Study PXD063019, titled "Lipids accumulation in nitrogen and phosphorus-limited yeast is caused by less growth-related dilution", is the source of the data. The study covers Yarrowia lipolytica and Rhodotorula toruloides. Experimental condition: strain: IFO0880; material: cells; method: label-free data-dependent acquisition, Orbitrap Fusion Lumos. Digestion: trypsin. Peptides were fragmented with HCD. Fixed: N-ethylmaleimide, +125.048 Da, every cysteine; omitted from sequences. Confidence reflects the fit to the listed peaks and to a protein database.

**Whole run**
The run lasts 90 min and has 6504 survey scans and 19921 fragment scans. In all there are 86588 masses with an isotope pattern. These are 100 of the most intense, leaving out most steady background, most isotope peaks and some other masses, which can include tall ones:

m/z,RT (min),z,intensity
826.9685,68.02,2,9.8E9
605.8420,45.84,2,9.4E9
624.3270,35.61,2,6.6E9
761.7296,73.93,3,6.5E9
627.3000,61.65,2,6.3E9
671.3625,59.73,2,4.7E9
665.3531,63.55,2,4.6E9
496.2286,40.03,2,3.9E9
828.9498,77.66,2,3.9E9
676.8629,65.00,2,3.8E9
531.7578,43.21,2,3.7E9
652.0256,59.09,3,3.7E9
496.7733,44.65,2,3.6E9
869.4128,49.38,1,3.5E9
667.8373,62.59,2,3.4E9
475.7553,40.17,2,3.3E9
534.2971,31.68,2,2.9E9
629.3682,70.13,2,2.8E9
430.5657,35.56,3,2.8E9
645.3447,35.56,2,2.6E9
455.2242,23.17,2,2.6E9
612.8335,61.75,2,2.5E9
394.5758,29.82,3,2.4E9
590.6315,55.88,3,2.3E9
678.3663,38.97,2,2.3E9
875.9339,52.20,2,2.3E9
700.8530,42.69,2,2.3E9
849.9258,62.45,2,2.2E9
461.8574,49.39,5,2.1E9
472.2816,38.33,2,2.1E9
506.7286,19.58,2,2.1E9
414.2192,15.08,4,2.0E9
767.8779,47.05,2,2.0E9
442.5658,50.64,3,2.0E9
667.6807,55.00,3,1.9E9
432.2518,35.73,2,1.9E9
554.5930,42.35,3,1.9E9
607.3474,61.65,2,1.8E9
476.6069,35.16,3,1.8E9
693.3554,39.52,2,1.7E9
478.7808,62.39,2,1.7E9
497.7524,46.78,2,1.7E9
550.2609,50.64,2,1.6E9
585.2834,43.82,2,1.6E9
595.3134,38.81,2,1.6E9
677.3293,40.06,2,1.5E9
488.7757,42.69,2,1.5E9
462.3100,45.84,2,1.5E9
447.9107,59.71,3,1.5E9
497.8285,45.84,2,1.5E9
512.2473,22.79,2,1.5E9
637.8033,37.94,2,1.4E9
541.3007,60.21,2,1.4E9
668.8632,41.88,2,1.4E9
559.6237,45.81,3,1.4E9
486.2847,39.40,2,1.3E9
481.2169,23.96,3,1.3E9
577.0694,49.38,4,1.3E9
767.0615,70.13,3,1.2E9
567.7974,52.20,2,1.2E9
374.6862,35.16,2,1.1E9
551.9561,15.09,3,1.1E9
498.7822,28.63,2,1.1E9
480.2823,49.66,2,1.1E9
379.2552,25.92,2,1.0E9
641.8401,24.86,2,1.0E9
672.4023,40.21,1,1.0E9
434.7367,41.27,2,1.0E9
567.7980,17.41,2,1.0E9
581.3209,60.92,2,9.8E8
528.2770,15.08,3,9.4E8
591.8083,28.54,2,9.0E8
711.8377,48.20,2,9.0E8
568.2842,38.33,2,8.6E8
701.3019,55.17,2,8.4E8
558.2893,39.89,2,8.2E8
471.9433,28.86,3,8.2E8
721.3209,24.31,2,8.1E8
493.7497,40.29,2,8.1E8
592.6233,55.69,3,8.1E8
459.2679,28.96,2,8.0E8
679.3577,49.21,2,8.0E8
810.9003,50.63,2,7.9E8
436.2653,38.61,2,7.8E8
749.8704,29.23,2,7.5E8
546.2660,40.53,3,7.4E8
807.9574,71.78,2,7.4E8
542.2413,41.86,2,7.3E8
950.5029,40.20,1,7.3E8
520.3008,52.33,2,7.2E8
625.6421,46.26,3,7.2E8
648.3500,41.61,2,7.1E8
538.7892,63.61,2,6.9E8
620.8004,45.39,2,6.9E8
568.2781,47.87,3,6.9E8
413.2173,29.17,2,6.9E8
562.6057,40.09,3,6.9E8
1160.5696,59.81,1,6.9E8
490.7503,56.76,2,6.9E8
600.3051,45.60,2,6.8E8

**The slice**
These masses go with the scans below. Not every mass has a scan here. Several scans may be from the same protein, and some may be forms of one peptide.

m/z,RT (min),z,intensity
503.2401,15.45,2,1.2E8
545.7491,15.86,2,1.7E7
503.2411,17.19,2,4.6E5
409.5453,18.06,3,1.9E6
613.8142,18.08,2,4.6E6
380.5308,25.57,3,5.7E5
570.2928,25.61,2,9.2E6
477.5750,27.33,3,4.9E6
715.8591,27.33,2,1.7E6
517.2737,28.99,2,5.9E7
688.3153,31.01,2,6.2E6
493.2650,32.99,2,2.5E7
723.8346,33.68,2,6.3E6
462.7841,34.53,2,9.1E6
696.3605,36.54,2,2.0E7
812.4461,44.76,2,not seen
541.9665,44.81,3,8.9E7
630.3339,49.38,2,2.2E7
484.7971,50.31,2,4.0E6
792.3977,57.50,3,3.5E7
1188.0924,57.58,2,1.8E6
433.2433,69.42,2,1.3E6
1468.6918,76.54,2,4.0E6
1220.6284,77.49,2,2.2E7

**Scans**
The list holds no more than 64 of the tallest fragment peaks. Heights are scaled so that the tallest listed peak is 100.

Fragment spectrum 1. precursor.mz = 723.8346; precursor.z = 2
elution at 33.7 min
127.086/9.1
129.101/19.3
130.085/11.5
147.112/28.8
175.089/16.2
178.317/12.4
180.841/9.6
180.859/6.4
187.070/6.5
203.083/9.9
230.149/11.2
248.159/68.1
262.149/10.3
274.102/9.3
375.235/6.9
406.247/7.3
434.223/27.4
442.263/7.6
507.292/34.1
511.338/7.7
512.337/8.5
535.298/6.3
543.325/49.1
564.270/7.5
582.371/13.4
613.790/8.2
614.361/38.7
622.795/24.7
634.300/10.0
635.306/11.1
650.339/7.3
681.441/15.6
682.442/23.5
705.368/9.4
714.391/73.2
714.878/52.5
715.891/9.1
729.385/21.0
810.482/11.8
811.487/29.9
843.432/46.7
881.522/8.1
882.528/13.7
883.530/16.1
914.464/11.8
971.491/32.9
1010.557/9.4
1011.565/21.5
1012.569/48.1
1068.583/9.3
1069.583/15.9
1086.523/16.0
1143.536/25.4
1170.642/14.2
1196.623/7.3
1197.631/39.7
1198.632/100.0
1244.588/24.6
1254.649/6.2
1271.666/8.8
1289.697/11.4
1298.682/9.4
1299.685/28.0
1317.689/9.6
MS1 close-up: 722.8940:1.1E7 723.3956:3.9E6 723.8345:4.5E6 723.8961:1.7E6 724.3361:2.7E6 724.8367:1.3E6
Best candidate: AMTGDGANDAPALSR
Probability correct: 99%
Peaks accounted for: a2 175.089; b2 203.083; y2 262.149; internal-TGD 274.102; y3 375.235; y5 543.325; y13-H2O++ 613.790; y6 614.361; y13++ 622.795; y7 729.385; y8 843.432; y9 914.464; y10 971.491; y11 1086.523; y12 1143.536; y13 1244.588

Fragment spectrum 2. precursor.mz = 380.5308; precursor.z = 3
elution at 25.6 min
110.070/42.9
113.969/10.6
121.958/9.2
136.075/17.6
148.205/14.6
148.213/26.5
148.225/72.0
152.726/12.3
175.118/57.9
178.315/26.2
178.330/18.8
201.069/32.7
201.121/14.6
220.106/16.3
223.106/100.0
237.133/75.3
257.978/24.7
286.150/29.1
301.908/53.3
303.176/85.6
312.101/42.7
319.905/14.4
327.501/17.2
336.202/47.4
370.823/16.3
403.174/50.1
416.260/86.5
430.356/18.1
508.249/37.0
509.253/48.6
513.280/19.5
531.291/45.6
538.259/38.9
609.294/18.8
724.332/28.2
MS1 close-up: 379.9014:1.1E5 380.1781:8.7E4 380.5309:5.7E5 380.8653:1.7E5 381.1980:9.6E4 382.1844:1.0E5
Best candidate: VHVSN(+0.98)ADLQR
Probability correct: 95%
Peaks accounted for: imm. H 110.070; y1 175.118; b2 237.133; y2-NH3 286.150; y2 303.176; b3 336.202; y3 416.260; y4-H2O 513.280; y4 531.291; b5 538.259; b6 609.294; b7 724.332

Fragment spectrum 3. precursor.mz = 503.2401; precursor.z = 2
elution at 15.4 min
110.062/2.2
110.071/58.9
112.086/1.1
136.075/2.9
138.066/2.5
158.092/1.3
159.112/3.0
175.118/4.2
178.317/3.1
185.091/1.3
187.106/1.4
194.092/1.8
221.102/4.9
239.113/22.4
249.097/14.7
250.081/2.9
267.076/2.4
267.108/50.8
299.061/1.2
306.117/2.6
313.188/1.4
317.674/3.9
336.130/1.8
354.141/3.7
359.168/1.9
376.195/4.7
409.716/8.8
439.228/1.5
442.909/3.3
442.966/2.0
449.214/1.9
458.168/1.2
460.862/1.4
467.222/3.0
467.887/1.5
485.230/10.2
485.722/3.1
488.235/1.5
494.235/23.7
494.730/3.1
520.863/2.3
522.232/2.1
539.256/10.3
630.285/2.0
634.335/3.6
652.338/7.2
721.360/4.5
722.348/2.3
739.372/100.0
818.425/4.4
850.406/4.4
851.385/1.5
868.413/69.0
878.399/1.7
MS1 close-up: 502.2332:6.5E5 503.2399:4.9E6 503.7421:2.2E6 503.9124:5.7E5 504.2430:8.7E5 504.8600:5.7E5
Best candidate: HESLYSNR
Probability correct: 99%
Peaks accounted for: imm. H 110.071; imm. R-NH3 112.086; imm. Y 136.075; y1-NH3 158.092; y1 175.118; a2 239.113; b2-H2O 249.097; b2 267.108; b3-H2O 336.130; b3 354.141; b6++ 359.168; y3 376.195; a4 439.228; b4-H2O 449.214; b4 467.222; parent-H2O++ 494.235; parent-NH3++ 494.730; y4-NH3 522.232; y4 539.256; b5 630.285; y5-H2O 634.335; y5 652.338; y6-H2O 721.360; y6-NH3 722.348; y6 739.372; y7-H2O 850.406; y7-NH3 851.385; y7 868.413

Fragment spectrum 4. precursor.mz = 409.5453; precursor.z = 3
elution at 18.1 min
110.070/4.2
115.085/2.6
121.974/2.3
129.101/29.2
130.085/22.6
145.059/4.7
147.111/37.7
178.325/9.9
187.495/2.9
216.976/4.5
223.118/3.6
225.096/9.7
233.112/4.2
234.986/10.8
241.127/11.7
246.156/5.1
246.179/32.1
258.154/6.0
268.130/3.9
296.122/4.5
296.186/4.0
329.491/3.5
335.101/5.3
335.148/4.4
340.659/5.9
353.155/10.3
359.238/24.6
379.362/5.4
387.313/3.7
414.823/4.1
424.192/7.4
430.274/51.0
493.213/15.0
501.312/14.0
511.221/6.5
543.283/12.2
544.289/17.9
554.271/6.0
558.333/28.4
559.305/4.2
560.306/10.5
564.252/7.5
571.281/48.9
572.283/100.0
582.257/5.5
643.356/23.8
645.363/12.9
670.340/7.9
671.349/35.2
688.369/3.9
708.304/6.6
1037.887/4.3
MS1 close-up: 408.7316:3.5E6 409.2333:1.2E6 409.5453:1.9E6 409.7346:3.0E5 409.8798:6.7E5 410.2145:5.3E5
Best candidate: SHQASASGAALRA
Probability correct: 99%
Peaks accounted for: imm. H 110.070; b2 225.096; y2 246.156; b7++ 335.148; b3 353.155; y3 359.238; b4 424.192; y4 430.274; b5-H2O 493.213; y5 501.312; b5 511.221; y6 558.333; b6-H2O 564.252; b6 582.257; y7 645.363; b8-H2O 708.304

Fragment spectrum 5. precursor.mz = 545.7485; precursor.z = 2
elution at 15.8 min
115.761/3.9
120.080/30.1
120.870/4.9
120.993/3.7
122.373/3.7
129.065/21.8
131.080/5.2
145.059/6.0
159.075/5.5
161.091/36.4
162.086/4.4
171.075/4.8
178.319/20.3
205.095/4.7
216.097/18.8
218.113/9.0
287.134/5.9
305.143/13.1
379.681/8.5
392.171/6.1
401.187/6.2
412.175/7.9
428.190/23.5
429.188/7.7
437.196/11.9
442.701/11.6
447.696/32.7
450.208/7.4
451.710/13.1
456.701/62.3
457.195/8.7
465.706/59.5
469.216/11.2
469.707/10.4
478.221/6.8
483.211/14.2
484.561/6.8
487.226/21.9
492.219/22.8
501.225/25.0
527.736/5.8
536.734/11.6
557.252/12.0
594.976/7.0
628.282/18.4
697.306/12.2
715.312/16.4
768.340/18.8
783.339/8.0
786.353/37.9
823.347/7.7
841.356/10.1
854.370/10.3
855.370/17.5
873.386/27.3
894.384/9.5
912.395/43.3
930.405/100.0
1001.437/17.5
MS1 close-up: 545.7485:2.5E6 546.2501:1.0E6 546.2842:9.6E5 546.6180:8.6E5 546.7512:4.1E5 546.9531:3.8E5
Best candidate: FGSHQASASGAA
Probability correct: 99%
Peaks accounted for: imm. F 120.080; internal-GA 129.065; internal-AS-CO 131.080; internal-GS 145.059; internal-AS 159.075; y2 161.091; b2 205.095; internal-ASG 216.097; y3 218.113; y4-H2O 287.134; y4 305.143; b9-H2O++ 428.190; b4 429.188; b9++ 437.196; b10-H2O++ 456.701; b10-NH3++ 457.195; b10++ 465.706; b11-H2O++ 492.219; b11++ 501.225; parent-H2O++ 536.734; b5 557.252; b6 628.282; b7-H2O 697.306; b7 715.312; b8-H2O 768.340; b8 786.353; b9-H2O 855.370; b9 873.386; b10-H2O 912.395; b10 930.405; b11 1001.437

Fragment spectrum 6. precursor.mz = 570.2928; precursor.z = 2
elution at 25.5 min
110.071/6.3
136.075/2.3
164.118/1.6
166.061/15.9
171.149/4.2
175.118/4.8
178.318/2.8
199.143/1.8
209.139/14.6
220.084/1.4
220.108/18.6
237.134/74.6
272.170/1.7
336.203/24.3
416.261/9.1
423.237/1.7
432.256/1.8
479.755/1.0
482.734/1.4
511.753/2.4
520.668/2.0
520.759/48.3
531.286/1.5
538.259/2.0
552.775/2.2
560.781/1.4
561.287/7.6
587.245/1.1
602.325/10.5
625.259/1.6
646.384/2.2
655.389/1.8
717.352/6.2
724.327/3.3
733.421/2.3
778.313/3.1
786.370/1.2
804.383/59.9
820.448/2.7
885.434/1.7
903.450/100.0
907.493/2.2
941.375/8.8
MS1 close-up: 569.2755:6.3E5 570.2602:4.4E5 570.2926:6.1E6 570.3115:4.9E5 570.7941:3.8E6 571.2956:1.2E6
Same neutral mass as scan 2, in a different charge state and at about the same time. The peaks in common include scan 2's b2, b3, b5, b7, y1, y3 and y4.
Best candidate: VHVSN(+0.98)ADLQR
Probability correct: 99%
Peaks accounted for: imm. H 110.071; y1 175.118; a2 209.139; b2 237.134; b3 336.203; y3 416.261; b4 423.237; y9-H2O++ 511.753; y9++ 520.759; y4 531.286; b5 538.259; parent-H2O++ 561.287; y5 602.325; y6 717.352; b7 724.327; y7-H2O 786.370; y7 804.383; y8-H2O 885.434; y8 903.450

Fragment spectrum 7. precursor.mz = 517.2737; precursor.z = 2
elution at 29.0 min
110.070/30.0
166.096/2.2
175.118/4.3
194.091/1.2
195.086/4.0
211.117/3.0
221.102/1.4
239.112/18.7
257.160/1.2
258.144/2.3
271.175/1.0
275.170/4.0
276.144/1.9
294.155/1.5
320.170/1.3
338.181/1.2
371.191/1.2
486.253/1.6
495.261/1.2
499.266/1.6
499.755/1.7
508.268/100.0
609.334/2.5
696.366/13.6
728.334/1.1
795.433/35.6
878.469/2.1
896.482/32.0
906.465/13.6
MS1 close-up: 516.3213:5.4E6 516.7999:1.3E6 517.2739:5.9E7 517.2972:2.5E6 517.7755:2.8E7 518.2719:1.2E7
Best candidate: HTVSSSFIR
Probability correct: 99%
Peaks accounted for: imm. H 110.070; y1 175.118; a2 211.117; b2-H2O 221.102; b2 239.112; y2-NH3 271.175; b3-H2O 320.170; b3 338.181; parent-H2O++ 508.268; y5 609.334; y6 696.366; b7-H2O 728.334; y7 795.433; y8-H2O 878.469; y8 896.482

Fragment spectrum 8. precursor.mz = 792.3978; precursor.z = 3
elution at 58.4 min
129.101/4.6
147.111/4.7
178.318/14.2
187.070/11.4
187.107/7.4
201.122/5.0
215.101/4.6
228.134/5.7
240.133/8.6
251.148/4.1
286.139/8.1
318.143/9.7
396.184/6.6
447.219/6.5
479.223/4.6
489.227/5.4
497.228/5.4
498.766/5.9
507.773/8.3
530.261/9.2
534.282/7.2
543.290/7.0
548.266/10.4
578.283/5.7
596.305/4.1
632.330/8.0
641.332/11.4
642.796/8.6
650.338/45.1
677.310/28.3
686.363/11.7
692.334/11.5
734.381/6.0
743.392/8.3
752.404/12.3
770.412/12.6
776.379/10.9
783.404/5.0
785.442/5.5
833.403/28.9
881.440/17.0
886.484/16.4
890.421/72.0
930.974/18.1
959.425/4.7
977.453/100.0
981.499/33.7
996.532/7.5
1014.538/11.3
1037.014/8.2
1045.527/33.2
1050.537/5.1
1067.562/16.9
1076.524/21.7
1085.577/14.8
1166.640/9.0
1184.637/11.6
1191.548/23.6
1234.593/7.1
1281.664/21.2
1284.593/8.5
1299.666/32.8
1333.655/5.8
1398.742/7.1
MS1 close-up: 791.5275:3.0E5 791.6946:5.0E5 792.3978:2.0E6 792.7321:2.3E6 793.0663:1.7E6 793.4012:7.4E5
Best candidate: EGVQTVRPFAVDVSGGVETNGEK
Probability correct: 99%
Peaks accounted for: y1-H2O 129.101; y1 147.111; b2 187.070; internal-VS 187.107; internal-TV 201.122; internal-VD 215.101; internal-VQ 228.134; b3 286.139; b4-H2O 396.184; y4 447.219; y10++ 489.227; b5-H2O 497.228; b9-H2O++ 498.766; b9++ 507.773; y5-H2O 530.261; b10-H2O++ 534.282; b10++ 543.290; y5 548.266; b6-H2O 596.305; b12-H2O++ 641.332; b12++ 650.338; y6 677.310; b14-H2O++ 734.381; b14++ 743.392; b7-H2O 752.404; b7 770.412; y7 776.379; y8 833.403; y17++ 881.440; y9 890.421; y18++ 930.974; y10 977.453; y19++ 981.499; b9-H2O 996.532; b9 1014.538; y20-NH3++ 1037.014; y20++ 1045.527; b10-H2O 1067.562; y11 1076.524; b10 1085.577; b11-H2O 1166.640; b11 1184.637; y12 1191.548; b12-H2O 1281.664; b12 1299.666; b13 1398.742

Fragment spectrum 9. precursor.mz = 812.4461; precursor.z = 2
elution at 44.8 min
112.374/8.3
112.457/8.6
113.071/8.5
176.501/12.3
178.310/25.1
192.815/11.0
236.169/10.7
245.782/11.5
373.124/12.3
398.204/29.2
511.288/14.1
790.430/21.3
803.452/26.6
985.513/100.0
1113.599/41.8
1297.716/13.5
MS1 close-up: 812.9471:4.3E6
Best candidate: TPQAIKPVEGVPMTR
Probability correct: 90%
Peaks accounted for: b4 398.204; b5 511.288; parent-H2O++ 803.452; y9 985.513; y10 1113.599; y12 1297.716

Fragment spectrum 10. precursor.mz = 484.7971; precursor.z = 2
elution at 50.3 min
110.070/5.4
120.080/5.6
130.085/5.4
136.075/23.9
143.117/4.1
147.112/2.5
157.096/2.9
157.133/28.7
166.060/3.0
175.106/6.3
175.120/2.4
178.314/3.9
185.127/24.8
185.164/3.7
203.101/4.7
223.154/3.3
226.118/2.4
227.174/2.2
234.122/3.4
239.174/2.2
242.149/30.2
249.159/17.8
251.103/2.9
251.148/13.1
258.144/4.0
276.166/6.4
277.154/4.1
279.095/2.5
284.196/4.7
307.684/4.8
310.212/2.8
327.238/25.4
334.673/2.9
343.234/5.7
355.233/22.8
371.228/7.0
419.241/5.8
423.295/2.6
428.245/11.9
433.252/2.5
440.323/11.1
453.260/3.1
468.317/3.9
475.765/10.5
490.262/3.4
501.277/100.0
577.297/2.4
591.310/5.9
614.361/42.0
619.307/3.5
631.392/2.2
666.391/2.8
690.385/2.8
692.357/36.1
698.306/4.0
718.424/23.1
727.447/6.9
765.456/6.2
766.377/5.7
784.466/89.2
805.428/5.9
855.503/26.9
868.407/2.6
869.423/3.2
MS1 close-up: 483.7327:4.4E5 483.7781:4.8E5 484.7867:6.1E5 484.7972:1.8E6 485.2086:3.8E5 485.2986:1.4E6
Best candidate: LAGLLPQTR
Probability correct: 99%
Peaks accounted for: a2 157.133; y1 175.120; b2 185.127; internal-PQ 226.118; internal-LL 227.174; b3 242.149; y2 276.166; internal-GLL 284.196; y5++ 307.684; a4 327.238; b4 355.233; a5 440.323; b5 468.317; y4 501.277; y5 614.361; y6 727.447; y7 784.466; y8 855.503

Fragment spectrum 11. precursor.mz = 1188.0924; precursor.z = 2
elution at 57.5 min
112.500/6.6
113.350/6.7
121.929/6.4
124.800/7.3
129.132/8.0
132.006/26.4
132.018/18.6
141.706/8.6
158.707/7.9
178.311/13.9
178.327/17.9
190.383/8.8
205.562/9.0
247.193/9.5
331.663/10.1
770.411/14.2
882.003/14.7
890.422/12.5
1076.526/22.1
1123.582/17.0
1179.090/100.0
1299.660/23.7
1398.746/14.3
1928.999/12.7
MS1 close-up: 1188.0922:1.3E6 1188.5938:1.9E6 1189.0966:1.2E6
The same neutral mass as scan 8, at another charge. Recurring here: that scan's b7, b12, b13, y9 and y11.
Best candidate: EGVQTVRPFAVDVSGGVETNGEK
Probability correct: 90%
Peaks accounted for: b7 770.411; y9 890.422; y11 1076.526; y22++ 1123.582; parent-H2O++ 1179.090; b12 1299.660; b13 1398.746; b19 1928.999

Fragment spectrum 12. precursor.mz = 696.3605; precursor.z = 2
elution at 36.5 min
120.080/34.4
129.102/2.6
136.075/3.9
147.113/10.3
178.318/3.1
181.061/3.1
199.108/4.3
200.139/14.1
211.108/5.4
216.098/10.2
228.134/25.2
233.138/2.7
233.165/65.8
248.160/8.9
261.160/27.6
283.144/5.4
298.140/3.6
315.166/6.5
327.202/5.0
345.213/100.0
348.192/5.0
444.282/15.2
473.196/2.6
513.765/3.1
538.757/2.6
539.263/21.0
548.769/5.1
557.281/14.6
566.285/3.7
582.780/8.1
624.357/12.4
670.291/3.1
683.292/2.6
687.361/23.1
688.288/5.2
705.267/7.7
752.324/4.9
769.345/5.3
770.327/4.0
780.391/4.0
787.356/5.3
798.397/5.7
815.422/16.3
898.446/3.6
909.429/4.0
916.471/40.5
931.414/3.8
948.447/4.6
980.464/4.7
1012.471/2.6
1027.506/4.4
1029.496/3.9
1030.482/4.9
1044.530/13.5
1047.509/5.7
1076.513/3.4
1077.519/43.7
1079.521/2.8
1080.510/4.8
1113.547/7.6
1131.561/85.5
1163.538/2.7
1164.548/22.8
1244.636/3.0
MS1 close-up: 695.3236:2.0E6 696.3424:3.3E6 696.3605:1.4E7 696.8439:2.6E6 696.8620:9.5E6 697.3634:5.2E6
Best candidate: FLSQTQNEVPTK
Probability correct: 99%
Peaks accounted for: imm. F 120.080; y1-H2O 129.102; y1 147.113; internal-PT 199.108; internal-SQ 216.098; a2 233.165; y2 248.160; b2 261.160; y3-H2O 327.202; y3 345.213; b3 348.192; y4 444.282; internal-TQNE 473.196; y9-H2O++ 513.765; y10-H2O++ 557.281; y10++ 566.285; y6 687.361; y7-NH3 798.397; y7 815.422; y8 916.471; b8-NH3 931.414; b8 948.447; y9-NH3 1027.506; b9-H2O 1029.496; b9-NH3 1030.482; y9 1044.530; b9 1047.509; y10-H2O 1113.547; y10 1131.561; y11 1244.636

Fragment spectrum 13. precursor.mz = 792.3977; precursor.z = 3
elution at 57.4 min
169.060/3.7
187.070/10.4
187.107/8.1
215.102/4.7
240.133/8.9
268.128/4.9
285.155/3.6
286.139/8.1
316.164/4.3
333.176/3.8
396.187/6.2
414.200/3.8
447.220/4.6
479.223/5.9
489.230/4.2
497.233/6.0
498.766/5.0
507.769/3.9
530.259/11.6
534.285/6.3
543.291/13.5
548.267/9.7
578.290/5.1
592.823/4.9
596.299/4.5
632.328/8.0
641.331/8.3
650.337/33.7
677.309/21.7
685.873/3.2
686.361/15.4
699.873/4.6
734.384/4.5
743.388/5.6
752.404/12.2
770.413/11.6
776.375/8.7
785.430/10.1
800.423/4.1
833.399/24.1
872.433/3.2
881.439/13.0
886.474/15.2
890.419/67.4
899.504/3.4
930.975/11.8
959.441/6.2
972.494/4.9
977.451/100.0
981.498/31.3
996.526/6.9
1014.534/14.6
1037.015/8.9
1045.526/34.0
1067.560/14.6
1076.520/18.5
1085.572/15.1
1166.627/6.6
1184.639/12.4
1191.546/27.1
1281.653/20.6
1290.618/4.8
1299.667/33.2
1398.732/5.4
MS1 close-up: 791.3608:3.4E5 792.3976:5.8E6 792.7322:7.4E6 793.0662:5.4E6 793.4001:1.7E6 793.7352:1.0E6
The same precursor as scan 8. Recurring here: scan 8's y10, y10++, y11, y12, y17++, y18++, y19++ and y20++.
Best candidate: EGVQTVRPFAVDVSGGVETNGEK
Probability correct: 99%
Peaks accounted for: b2-H2O 169.060; b2 187.070; internal-VS 187.107; internal-VD 215.102; b3-H2O 268.128; internal-GVQ 285.155; b3 286.139; internal-PFA 316.164; y3 333.176; b4-H2O 396.187; b4 414.200; y4 447.220; y10++ 489.230; b5-H2O 497.233; b9-H2O++ 498.766; b9++ 507.769; y5-H2O 530.259; b10-H2O++ 534.285; b10++ 543.291; y5 548.267; b11++ 592.823; b6-H2O 596.299; b12-H2O++ 641.331; b12++ 650.337; y6 677.309; b13++ 699.873; b14-H2O++ 734.384; b14++ 743.388; b7-H2O 752.404; b7 770.413; y7 776.375; y8 833.399; y17-H2O++ 872.433; y17++ 881.439; y9 890.419; y18++ 930.975; y10-H2O 959.441; y19-H2O++ 972.494; y10 977.451; y19++ 981.498; b9-H2O 996.526; b9 1014.534; y20-NH3++ 1037.015; y20++ 1045.526; b10-H2O 1067.560; y11 1076.520; b10 1085.572; b11-H2O 1166.627; b11 1184.639; y12 1191.546; b12-H2O 1281.653; y13 1290.618; b12 1299.667; b13 1398.732

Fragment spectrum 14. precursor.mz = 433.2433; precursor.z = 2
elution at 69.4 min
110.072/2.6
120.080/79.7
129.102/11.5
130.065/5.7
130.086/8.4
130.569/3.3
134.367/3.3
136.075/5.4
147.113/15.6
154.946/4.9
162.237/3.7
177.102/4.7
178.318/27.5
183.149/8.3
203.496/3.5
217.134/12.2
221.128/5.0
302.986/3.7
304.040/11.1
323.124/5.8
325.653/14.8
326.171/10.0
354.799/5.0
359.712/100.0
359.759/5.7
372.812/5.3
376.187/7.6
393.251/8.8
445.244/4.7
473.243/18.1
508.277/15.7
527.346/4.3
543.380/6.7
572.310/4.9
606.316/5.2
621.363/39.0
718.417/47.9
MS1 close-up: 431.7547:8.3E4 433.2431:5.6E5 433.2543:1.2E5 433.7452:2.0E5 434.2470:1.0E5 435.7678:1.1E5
Best candidate: FPLDFVK
Probability correct: 99%
Peaks accounted for: imm. F 120.080; y1-H2O 129.102; y1-NH3 130.086; y1 147.113; a2 217.134; internal-PLD 326.171; y6++ 359.712; internal-LDF 376.187; y3 393.251; a4 445.244; b4 473.243; y4 508.277; internal-PLDFV 572.310; y5 621.363; y6 718.417

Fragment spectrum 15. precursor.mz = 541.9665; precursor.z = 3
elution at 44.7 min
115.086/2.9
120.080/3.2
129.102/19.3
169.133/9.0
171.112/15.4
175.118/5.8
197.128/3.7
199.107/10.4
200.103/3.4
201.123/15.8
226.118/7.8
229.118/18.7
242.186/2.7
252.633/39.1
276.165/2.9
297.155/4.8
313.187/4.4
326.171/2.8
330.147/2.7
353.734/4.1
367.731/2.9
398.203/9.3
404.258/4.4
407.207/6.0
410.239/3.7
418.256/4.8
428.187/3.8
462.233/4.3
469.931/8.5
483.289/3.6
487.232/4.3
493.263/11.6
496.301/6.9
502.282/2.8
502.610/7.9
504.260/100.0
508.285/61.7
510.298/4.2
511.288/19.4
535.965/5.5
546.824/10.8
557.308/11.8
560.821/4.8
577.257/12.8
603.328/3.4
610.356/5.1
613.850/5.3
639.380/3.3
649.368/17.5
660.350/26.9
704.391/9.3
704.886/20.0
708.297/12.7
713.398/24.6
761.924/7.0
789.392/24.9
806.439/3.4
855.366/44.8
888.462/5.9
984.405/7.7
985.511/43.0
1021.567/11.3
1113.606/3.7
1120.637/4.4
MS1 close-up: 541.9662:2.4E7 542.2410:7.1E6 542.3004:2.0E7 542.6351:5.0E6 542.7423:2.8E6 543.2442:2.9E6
The same neutral mass as scan 9, in a different charge state and at about the same time. The peaks in common include that scan's b4, b5, y9 and y10.
Best candidate: TPQAIKPVEGVPMTR
Probability correct: 99%
Peaks accounted for: internal-PV-CO 169.133; a2 171.112; y1 175.118; internal-PV 197.128; b2 199.107; internal-QA 200.103; internal-PQ 226.118; internal-IK 242.186; y4++ 252.633; y2 276.165; internal-PQA 297.155; internal-QAI 313.187; internal-PVE 326.171; internal-PMT 330.147; b4 398.203; y3 407.207; internal-PQAI 410.239; b8++ 418.256; a5 483.289; y4-NH3 487.232; y9++ 493.263; b10-H2O++ 502.282; y4 504.260; y14+++ 508.285; b5 511.288; parent-H2O+++ 535.965; y10++ 557.308; b11++ 560.821; y5 603.328; y11++ 613.850; b6 639.380; y12++ 649.368; y6 660.350; y13-H2O++ 704.391; y13-NH3++ 704.886; y13++ 713.398; y14++ 761.924; y7 789.392; y8 888.462; y9 985.511; b10 1021.567; y10 1113.606; b11 1120.637
Probable co-eluting peptide: VEFMDDATR, charge 2, m/z 542.24; its peaks: b2 229.118; y4 462.233; y5 577.257; y6 708.297; y7 855.366; y8 984.405

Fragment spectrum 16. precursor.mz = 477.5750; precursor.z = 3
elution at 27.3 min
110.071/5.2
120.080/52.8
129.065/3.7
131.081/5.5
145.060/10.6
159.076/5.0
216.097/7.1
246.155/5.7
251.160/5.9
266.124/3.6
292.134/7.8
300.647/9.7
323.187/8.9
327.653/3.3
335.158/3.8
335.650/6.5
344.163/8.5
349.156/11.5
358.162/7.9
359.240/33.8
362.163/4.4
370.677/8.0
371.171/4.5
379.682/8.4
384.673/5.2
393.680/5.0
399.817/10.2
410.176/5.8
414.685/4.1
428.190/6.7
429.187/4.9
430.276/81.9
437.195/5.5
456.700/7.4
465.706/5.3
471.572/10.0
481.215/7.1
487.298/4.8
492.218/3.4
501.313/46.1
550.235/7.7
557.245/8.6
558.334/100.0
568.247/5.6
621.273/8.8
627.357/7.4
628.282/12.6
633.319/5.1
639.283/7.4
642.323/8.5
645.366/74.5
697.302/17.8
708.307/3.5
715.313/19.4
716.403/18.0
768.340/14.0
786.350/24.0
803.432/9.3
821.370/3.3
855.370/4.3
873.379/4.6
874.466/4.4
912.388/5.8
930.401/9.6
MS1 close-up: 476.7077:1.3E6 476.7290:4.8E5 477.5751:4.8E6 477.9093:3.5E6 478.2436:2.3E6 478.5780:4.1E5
Against scan 4, this peptide measures about 204.09 Da heavier. Shared peaks include scan 4's y2, y3, y4, y5, y6 and y7. Shifted by that mass: scan 4's b2 to 429.187 (b4 here), b3 to 557.245 (b5 here), b4 to 628.282 (b6 here), b5 to 715.313 (b7 here), b6 to 786.350 (b8 here).
Best candidate: FGSHQASASGAALRA
Probability correct: 99%
Peaks accounted for: imm. H 110.071; imm. F 120.080; internal-GA 129.065; internal-AS-CO 131.081; internal-GS 145.060; internal-AS 159.076; internal-ASG 216.097; y2 246.155; y5++ 251.160; internal-HQ 266.124; y7++ 323.187; b7-H2O++ 349.156; b7++ 358.162; y3 359.240; b8-H2O++ 384.673; b8++ 393.680; internal-GSHQ 410.176; b9-H2O++ 428.190; b4 429.187; y4 430.276; b9++ 437.195; b10-H2O++ 456.700; b10++ 465.706; parent-H2O+++ 471.572; b11-H2O++ 492.218; y5 501.313; b5 557.245; y6 558.334; y7-H2O 627.357; b6 628.282; y14-H2O++ 633.319; y14++ 642.323; y7 645.366; b7-H2O 697.302; b7 715.313; y8 716.403; b8-H2O 768.340; b8 786.350; y9 803.432; b9-H2O 855.370; b9 873.379; y10 874.466; b10-H2O 912.388; b10 930.401

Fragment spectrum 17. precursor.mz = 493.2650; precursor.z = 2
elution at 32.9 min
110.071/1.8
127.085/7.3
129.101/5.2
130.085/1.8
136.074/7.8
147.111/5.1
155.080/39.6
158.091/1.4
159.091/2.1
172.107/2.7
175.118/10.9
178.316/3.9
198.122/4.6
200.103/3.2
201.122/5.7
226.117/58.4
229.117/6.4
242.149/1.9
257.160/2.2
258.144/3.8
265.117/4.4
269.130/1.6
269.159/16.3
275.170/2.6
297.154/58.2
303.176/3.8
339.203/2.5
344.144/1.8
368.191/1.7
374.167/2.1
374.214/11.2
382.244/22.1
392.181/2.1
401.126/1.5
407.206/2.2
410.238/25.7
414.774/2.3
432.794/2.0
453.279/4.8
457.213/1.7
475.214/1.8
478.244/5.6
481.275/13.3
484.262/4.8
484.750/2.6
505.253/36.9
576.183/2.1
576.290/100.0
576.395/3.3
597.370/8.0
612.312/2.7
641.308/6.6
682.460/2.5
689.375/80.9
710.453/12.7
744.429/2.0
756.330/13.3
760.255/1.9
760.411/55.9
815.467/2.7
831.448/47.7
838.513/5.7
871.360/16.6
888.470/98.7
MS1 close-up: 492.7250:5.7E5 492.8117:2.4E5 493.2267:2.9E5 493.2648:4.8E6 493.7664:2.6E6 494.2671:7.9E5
Best candidate: PGAALAMAQR
Probability correct: 99%
Peaks accounted for: a2 127.085; b2 155.080; y1-NH3 158.091; internal-AQ-CO 172.107; y1 175.118; a3 198.122; internal-AQ 200.103; b3 226.117; a4 269.159; b4 297.154; y2 303.176; y3 374.214; a5 382.244; b5 410.238; a6 453.279; b6 481.275; parent-H2O++ 484.262; parent-NH3++ 484.750; y4 505.253; y5 576.290; b7 612.312; y6 689.375; y7 760.411; y8 831.448; y9 888.470

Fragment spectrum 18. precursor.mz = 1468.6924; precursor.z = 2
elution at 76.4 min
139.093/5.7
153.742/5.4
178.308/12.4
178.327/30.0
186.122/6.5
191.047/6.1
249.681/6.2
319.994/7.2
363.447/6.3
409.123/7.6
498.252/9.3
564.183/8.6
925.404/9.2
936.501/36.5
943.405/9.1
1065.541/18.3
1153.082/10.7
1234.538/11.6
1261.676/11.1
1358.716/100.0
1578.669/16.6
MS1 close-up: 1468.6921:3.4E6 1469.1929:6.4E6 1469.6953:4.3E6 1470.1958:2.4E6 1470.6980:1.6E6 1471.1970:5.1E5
Best candidate: AWDGSDPTLYQSEQPPVEPIDISTYK
Probability correct: 90%
Peaks accounted for: y4 498.252; b9-H2O 925.404; y8 936.501; b9 943.405; y9 1065.541; y20++ 1153.082; b11 1234.538; y11 1261.676; y12 1358.716; b14 1578.669

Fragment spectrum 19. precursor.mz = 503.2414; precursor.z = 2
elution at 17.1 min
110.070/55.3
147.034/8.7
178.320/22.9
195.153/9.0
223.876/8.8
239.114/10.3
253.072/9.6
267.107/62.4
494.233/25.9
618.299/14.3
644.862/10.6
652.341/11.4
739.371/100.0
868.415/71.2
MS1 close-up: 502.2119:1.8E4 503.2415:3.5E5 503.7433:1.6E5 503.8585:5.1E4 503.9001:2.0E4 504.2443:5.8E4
The same precursor as scan 3, but 2 min later. Shared peaks include scan 3's b2, y5, y6 and y7.
Best candidate: HESLYSNR
Probability correct: 90%
Peaks accounted for: imm. H 110.070; a2 239.114; b2 267.107; parent-H2O++ 494.233; y5 652.341; y6 739.371; y7 868.415

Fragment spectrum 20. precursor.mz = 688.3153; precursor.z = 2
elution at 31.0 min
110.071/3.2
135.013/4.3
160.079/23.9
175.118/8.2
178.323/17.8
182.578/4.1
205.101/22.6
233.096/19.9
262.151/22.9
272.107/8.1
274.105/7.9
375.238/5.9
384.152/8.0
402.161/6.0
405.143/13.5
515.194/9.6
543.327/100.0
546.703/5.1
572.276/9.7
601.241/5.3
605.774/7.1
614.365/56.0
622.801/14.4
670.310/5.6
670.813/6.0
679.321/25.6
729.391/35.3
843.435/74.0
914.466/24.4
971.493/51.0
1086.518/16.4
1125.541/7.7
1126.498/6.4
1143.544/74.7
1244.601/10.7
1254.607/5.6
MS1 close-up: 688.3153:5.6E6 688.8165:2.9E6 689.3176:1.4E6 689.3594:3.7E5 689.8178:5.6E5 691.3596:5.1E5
Against scan 1, this peptide measures about 71.04 Da lighter. The peaks in common include scan 1's y7, y8, y9, y10, y11, y12, y13 and y13++.
Best candidate: MTGDGANDAPALSR
Probability correct: 99%
Peaks accounted for: y1 175.118; a2 205.101; b2 233.096; y2 262.151; b3-H2O 272.107; internal-TGD 274.105; y3 375.238; b4 405.143; b6-H2O 515.194; y5 543.327; y12++ 572.276; y6 614.365; y13++ 622.801; parent-H2O++ 679.321; y7 729.391; y8 843.435; y9 914.466; y10 971.493; y11 1086.518; y12-H2O 1125.541; y12 1143.544; y13 1244.601

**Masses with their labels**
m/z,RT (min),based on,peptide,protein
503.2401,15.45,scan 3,HESLYSNR,Plasma membrane ATPase (A0A0K3C9M6)
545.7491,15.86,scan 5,FGSHQASASGAA,Plasma membrane ATPase (A0A0K3C9M6)
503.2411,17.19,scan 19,HESLYSNR,Plasma membrane ATPase (A0A0K3C9M6)
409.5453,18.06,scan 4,SHQASASGAALRA,Plasma membrane ATPase (A0A0K3C9M6)
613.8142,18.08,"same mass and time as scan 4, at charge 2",SHQASASGAALRA,Plasma membrane ATPase (A0A0K3C9M6)
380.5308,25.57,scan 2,VHVSN(+0.98)ADLQR,Plasma membrane ATPase (A0A0K3C9M6)
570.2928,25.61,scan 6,VHVSN(+0.98)ADLQR,Plasma membrane ATPase (A0A0K3C9M6)
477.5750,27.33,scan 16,FGSHQASASGAALRA,Plasma membrane ATPase (A0A0K3C9M6)
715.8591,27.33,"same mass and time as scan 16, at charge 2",FGSHQASASGAALRA,Plasma membrane ATPase (A0A0K3C9M6)
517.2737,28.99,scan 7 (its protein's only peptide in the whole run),HTVSSSFIR,AarF domain-containing kinase (A0A511K9Y4) (rests on one peptide)
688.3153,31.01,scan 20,MTGDGANDAPALSR,Plasma membrane ATPase (A0A0K3C9M6)
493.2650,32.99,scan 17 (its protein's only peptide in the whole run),PGAALAMAQR,BY PROTMAP: gi|342320997|gb|EGU12935.1| Rnp24p [Rhodotorula glutinis ATCC 204091] (A0A0K3CIH6) (rests on one peptide)
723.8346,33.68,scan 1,AMTGDGANDAPALSR,Plasma membrane ATPase (A0A0K3C9M6)
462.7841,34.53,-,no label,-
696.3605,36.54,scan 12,FLSQTQNEVPTK,Mitochondrial protein Pet127-domain containing protein (A0A0K3CIE5)
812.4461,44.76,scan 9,TPQAIKPVEGVPMTR,Plasma membrane ATPase (A0A0K3C9M6)
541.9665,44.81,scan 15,TPQAIKPVEGVPMTR,Plasma membrane ATPase (A0A0K3C9M6)
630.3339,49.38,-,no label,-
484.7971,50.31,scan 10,LAGLLPQTR,Mitochondrial protein Pet127-domain containing protein (A0A0K3CIE5)
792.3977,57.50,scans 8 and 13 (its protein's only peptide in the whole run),EGVQTVRPFAVDVSGGVETNGEK,Anthranilate synthase component 2 (A0A0K3CH60) (rests on one peptide)
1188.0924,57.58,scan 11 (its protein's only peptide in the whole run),EGVQTVRPFAVDVSGGVETNGEK,Anthranilate synthase component 2 (A0A0K3CH60) (rests on one peptide)
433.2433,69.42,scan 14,FPLDFVK,Plasma membrane ATPase (A0A0K3C9M6)
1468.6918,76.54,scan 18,AWDGSDPTLYQSEQPPVEPIDISTYK,Mitochondrial protein Pet127-domain containing protein (A0A0K3CIE5)
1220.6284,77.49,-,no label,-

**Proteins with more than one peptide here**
- Scans 1, 2, 3, 4, 5, 6, 9, 14, 15, 16, 19 and 20: 9 peptides of Plasma membrane ATPase (FGENESH: predicted gene_4.96, A0A0K3C9M6). These scans cover residues 662-676, 911-917, 934-948, 953-960 and 977-1001 of its 1001 residues.
- Scans 10, 12 and 18: 3 peptides of Mitochondrial protein Pet127-domain containing protein (FGENESH: predicted gene_5.397, A0A0K3CIE5). These scans cover residues 155-166, 379-387 and 404-429 of its 1017 residues.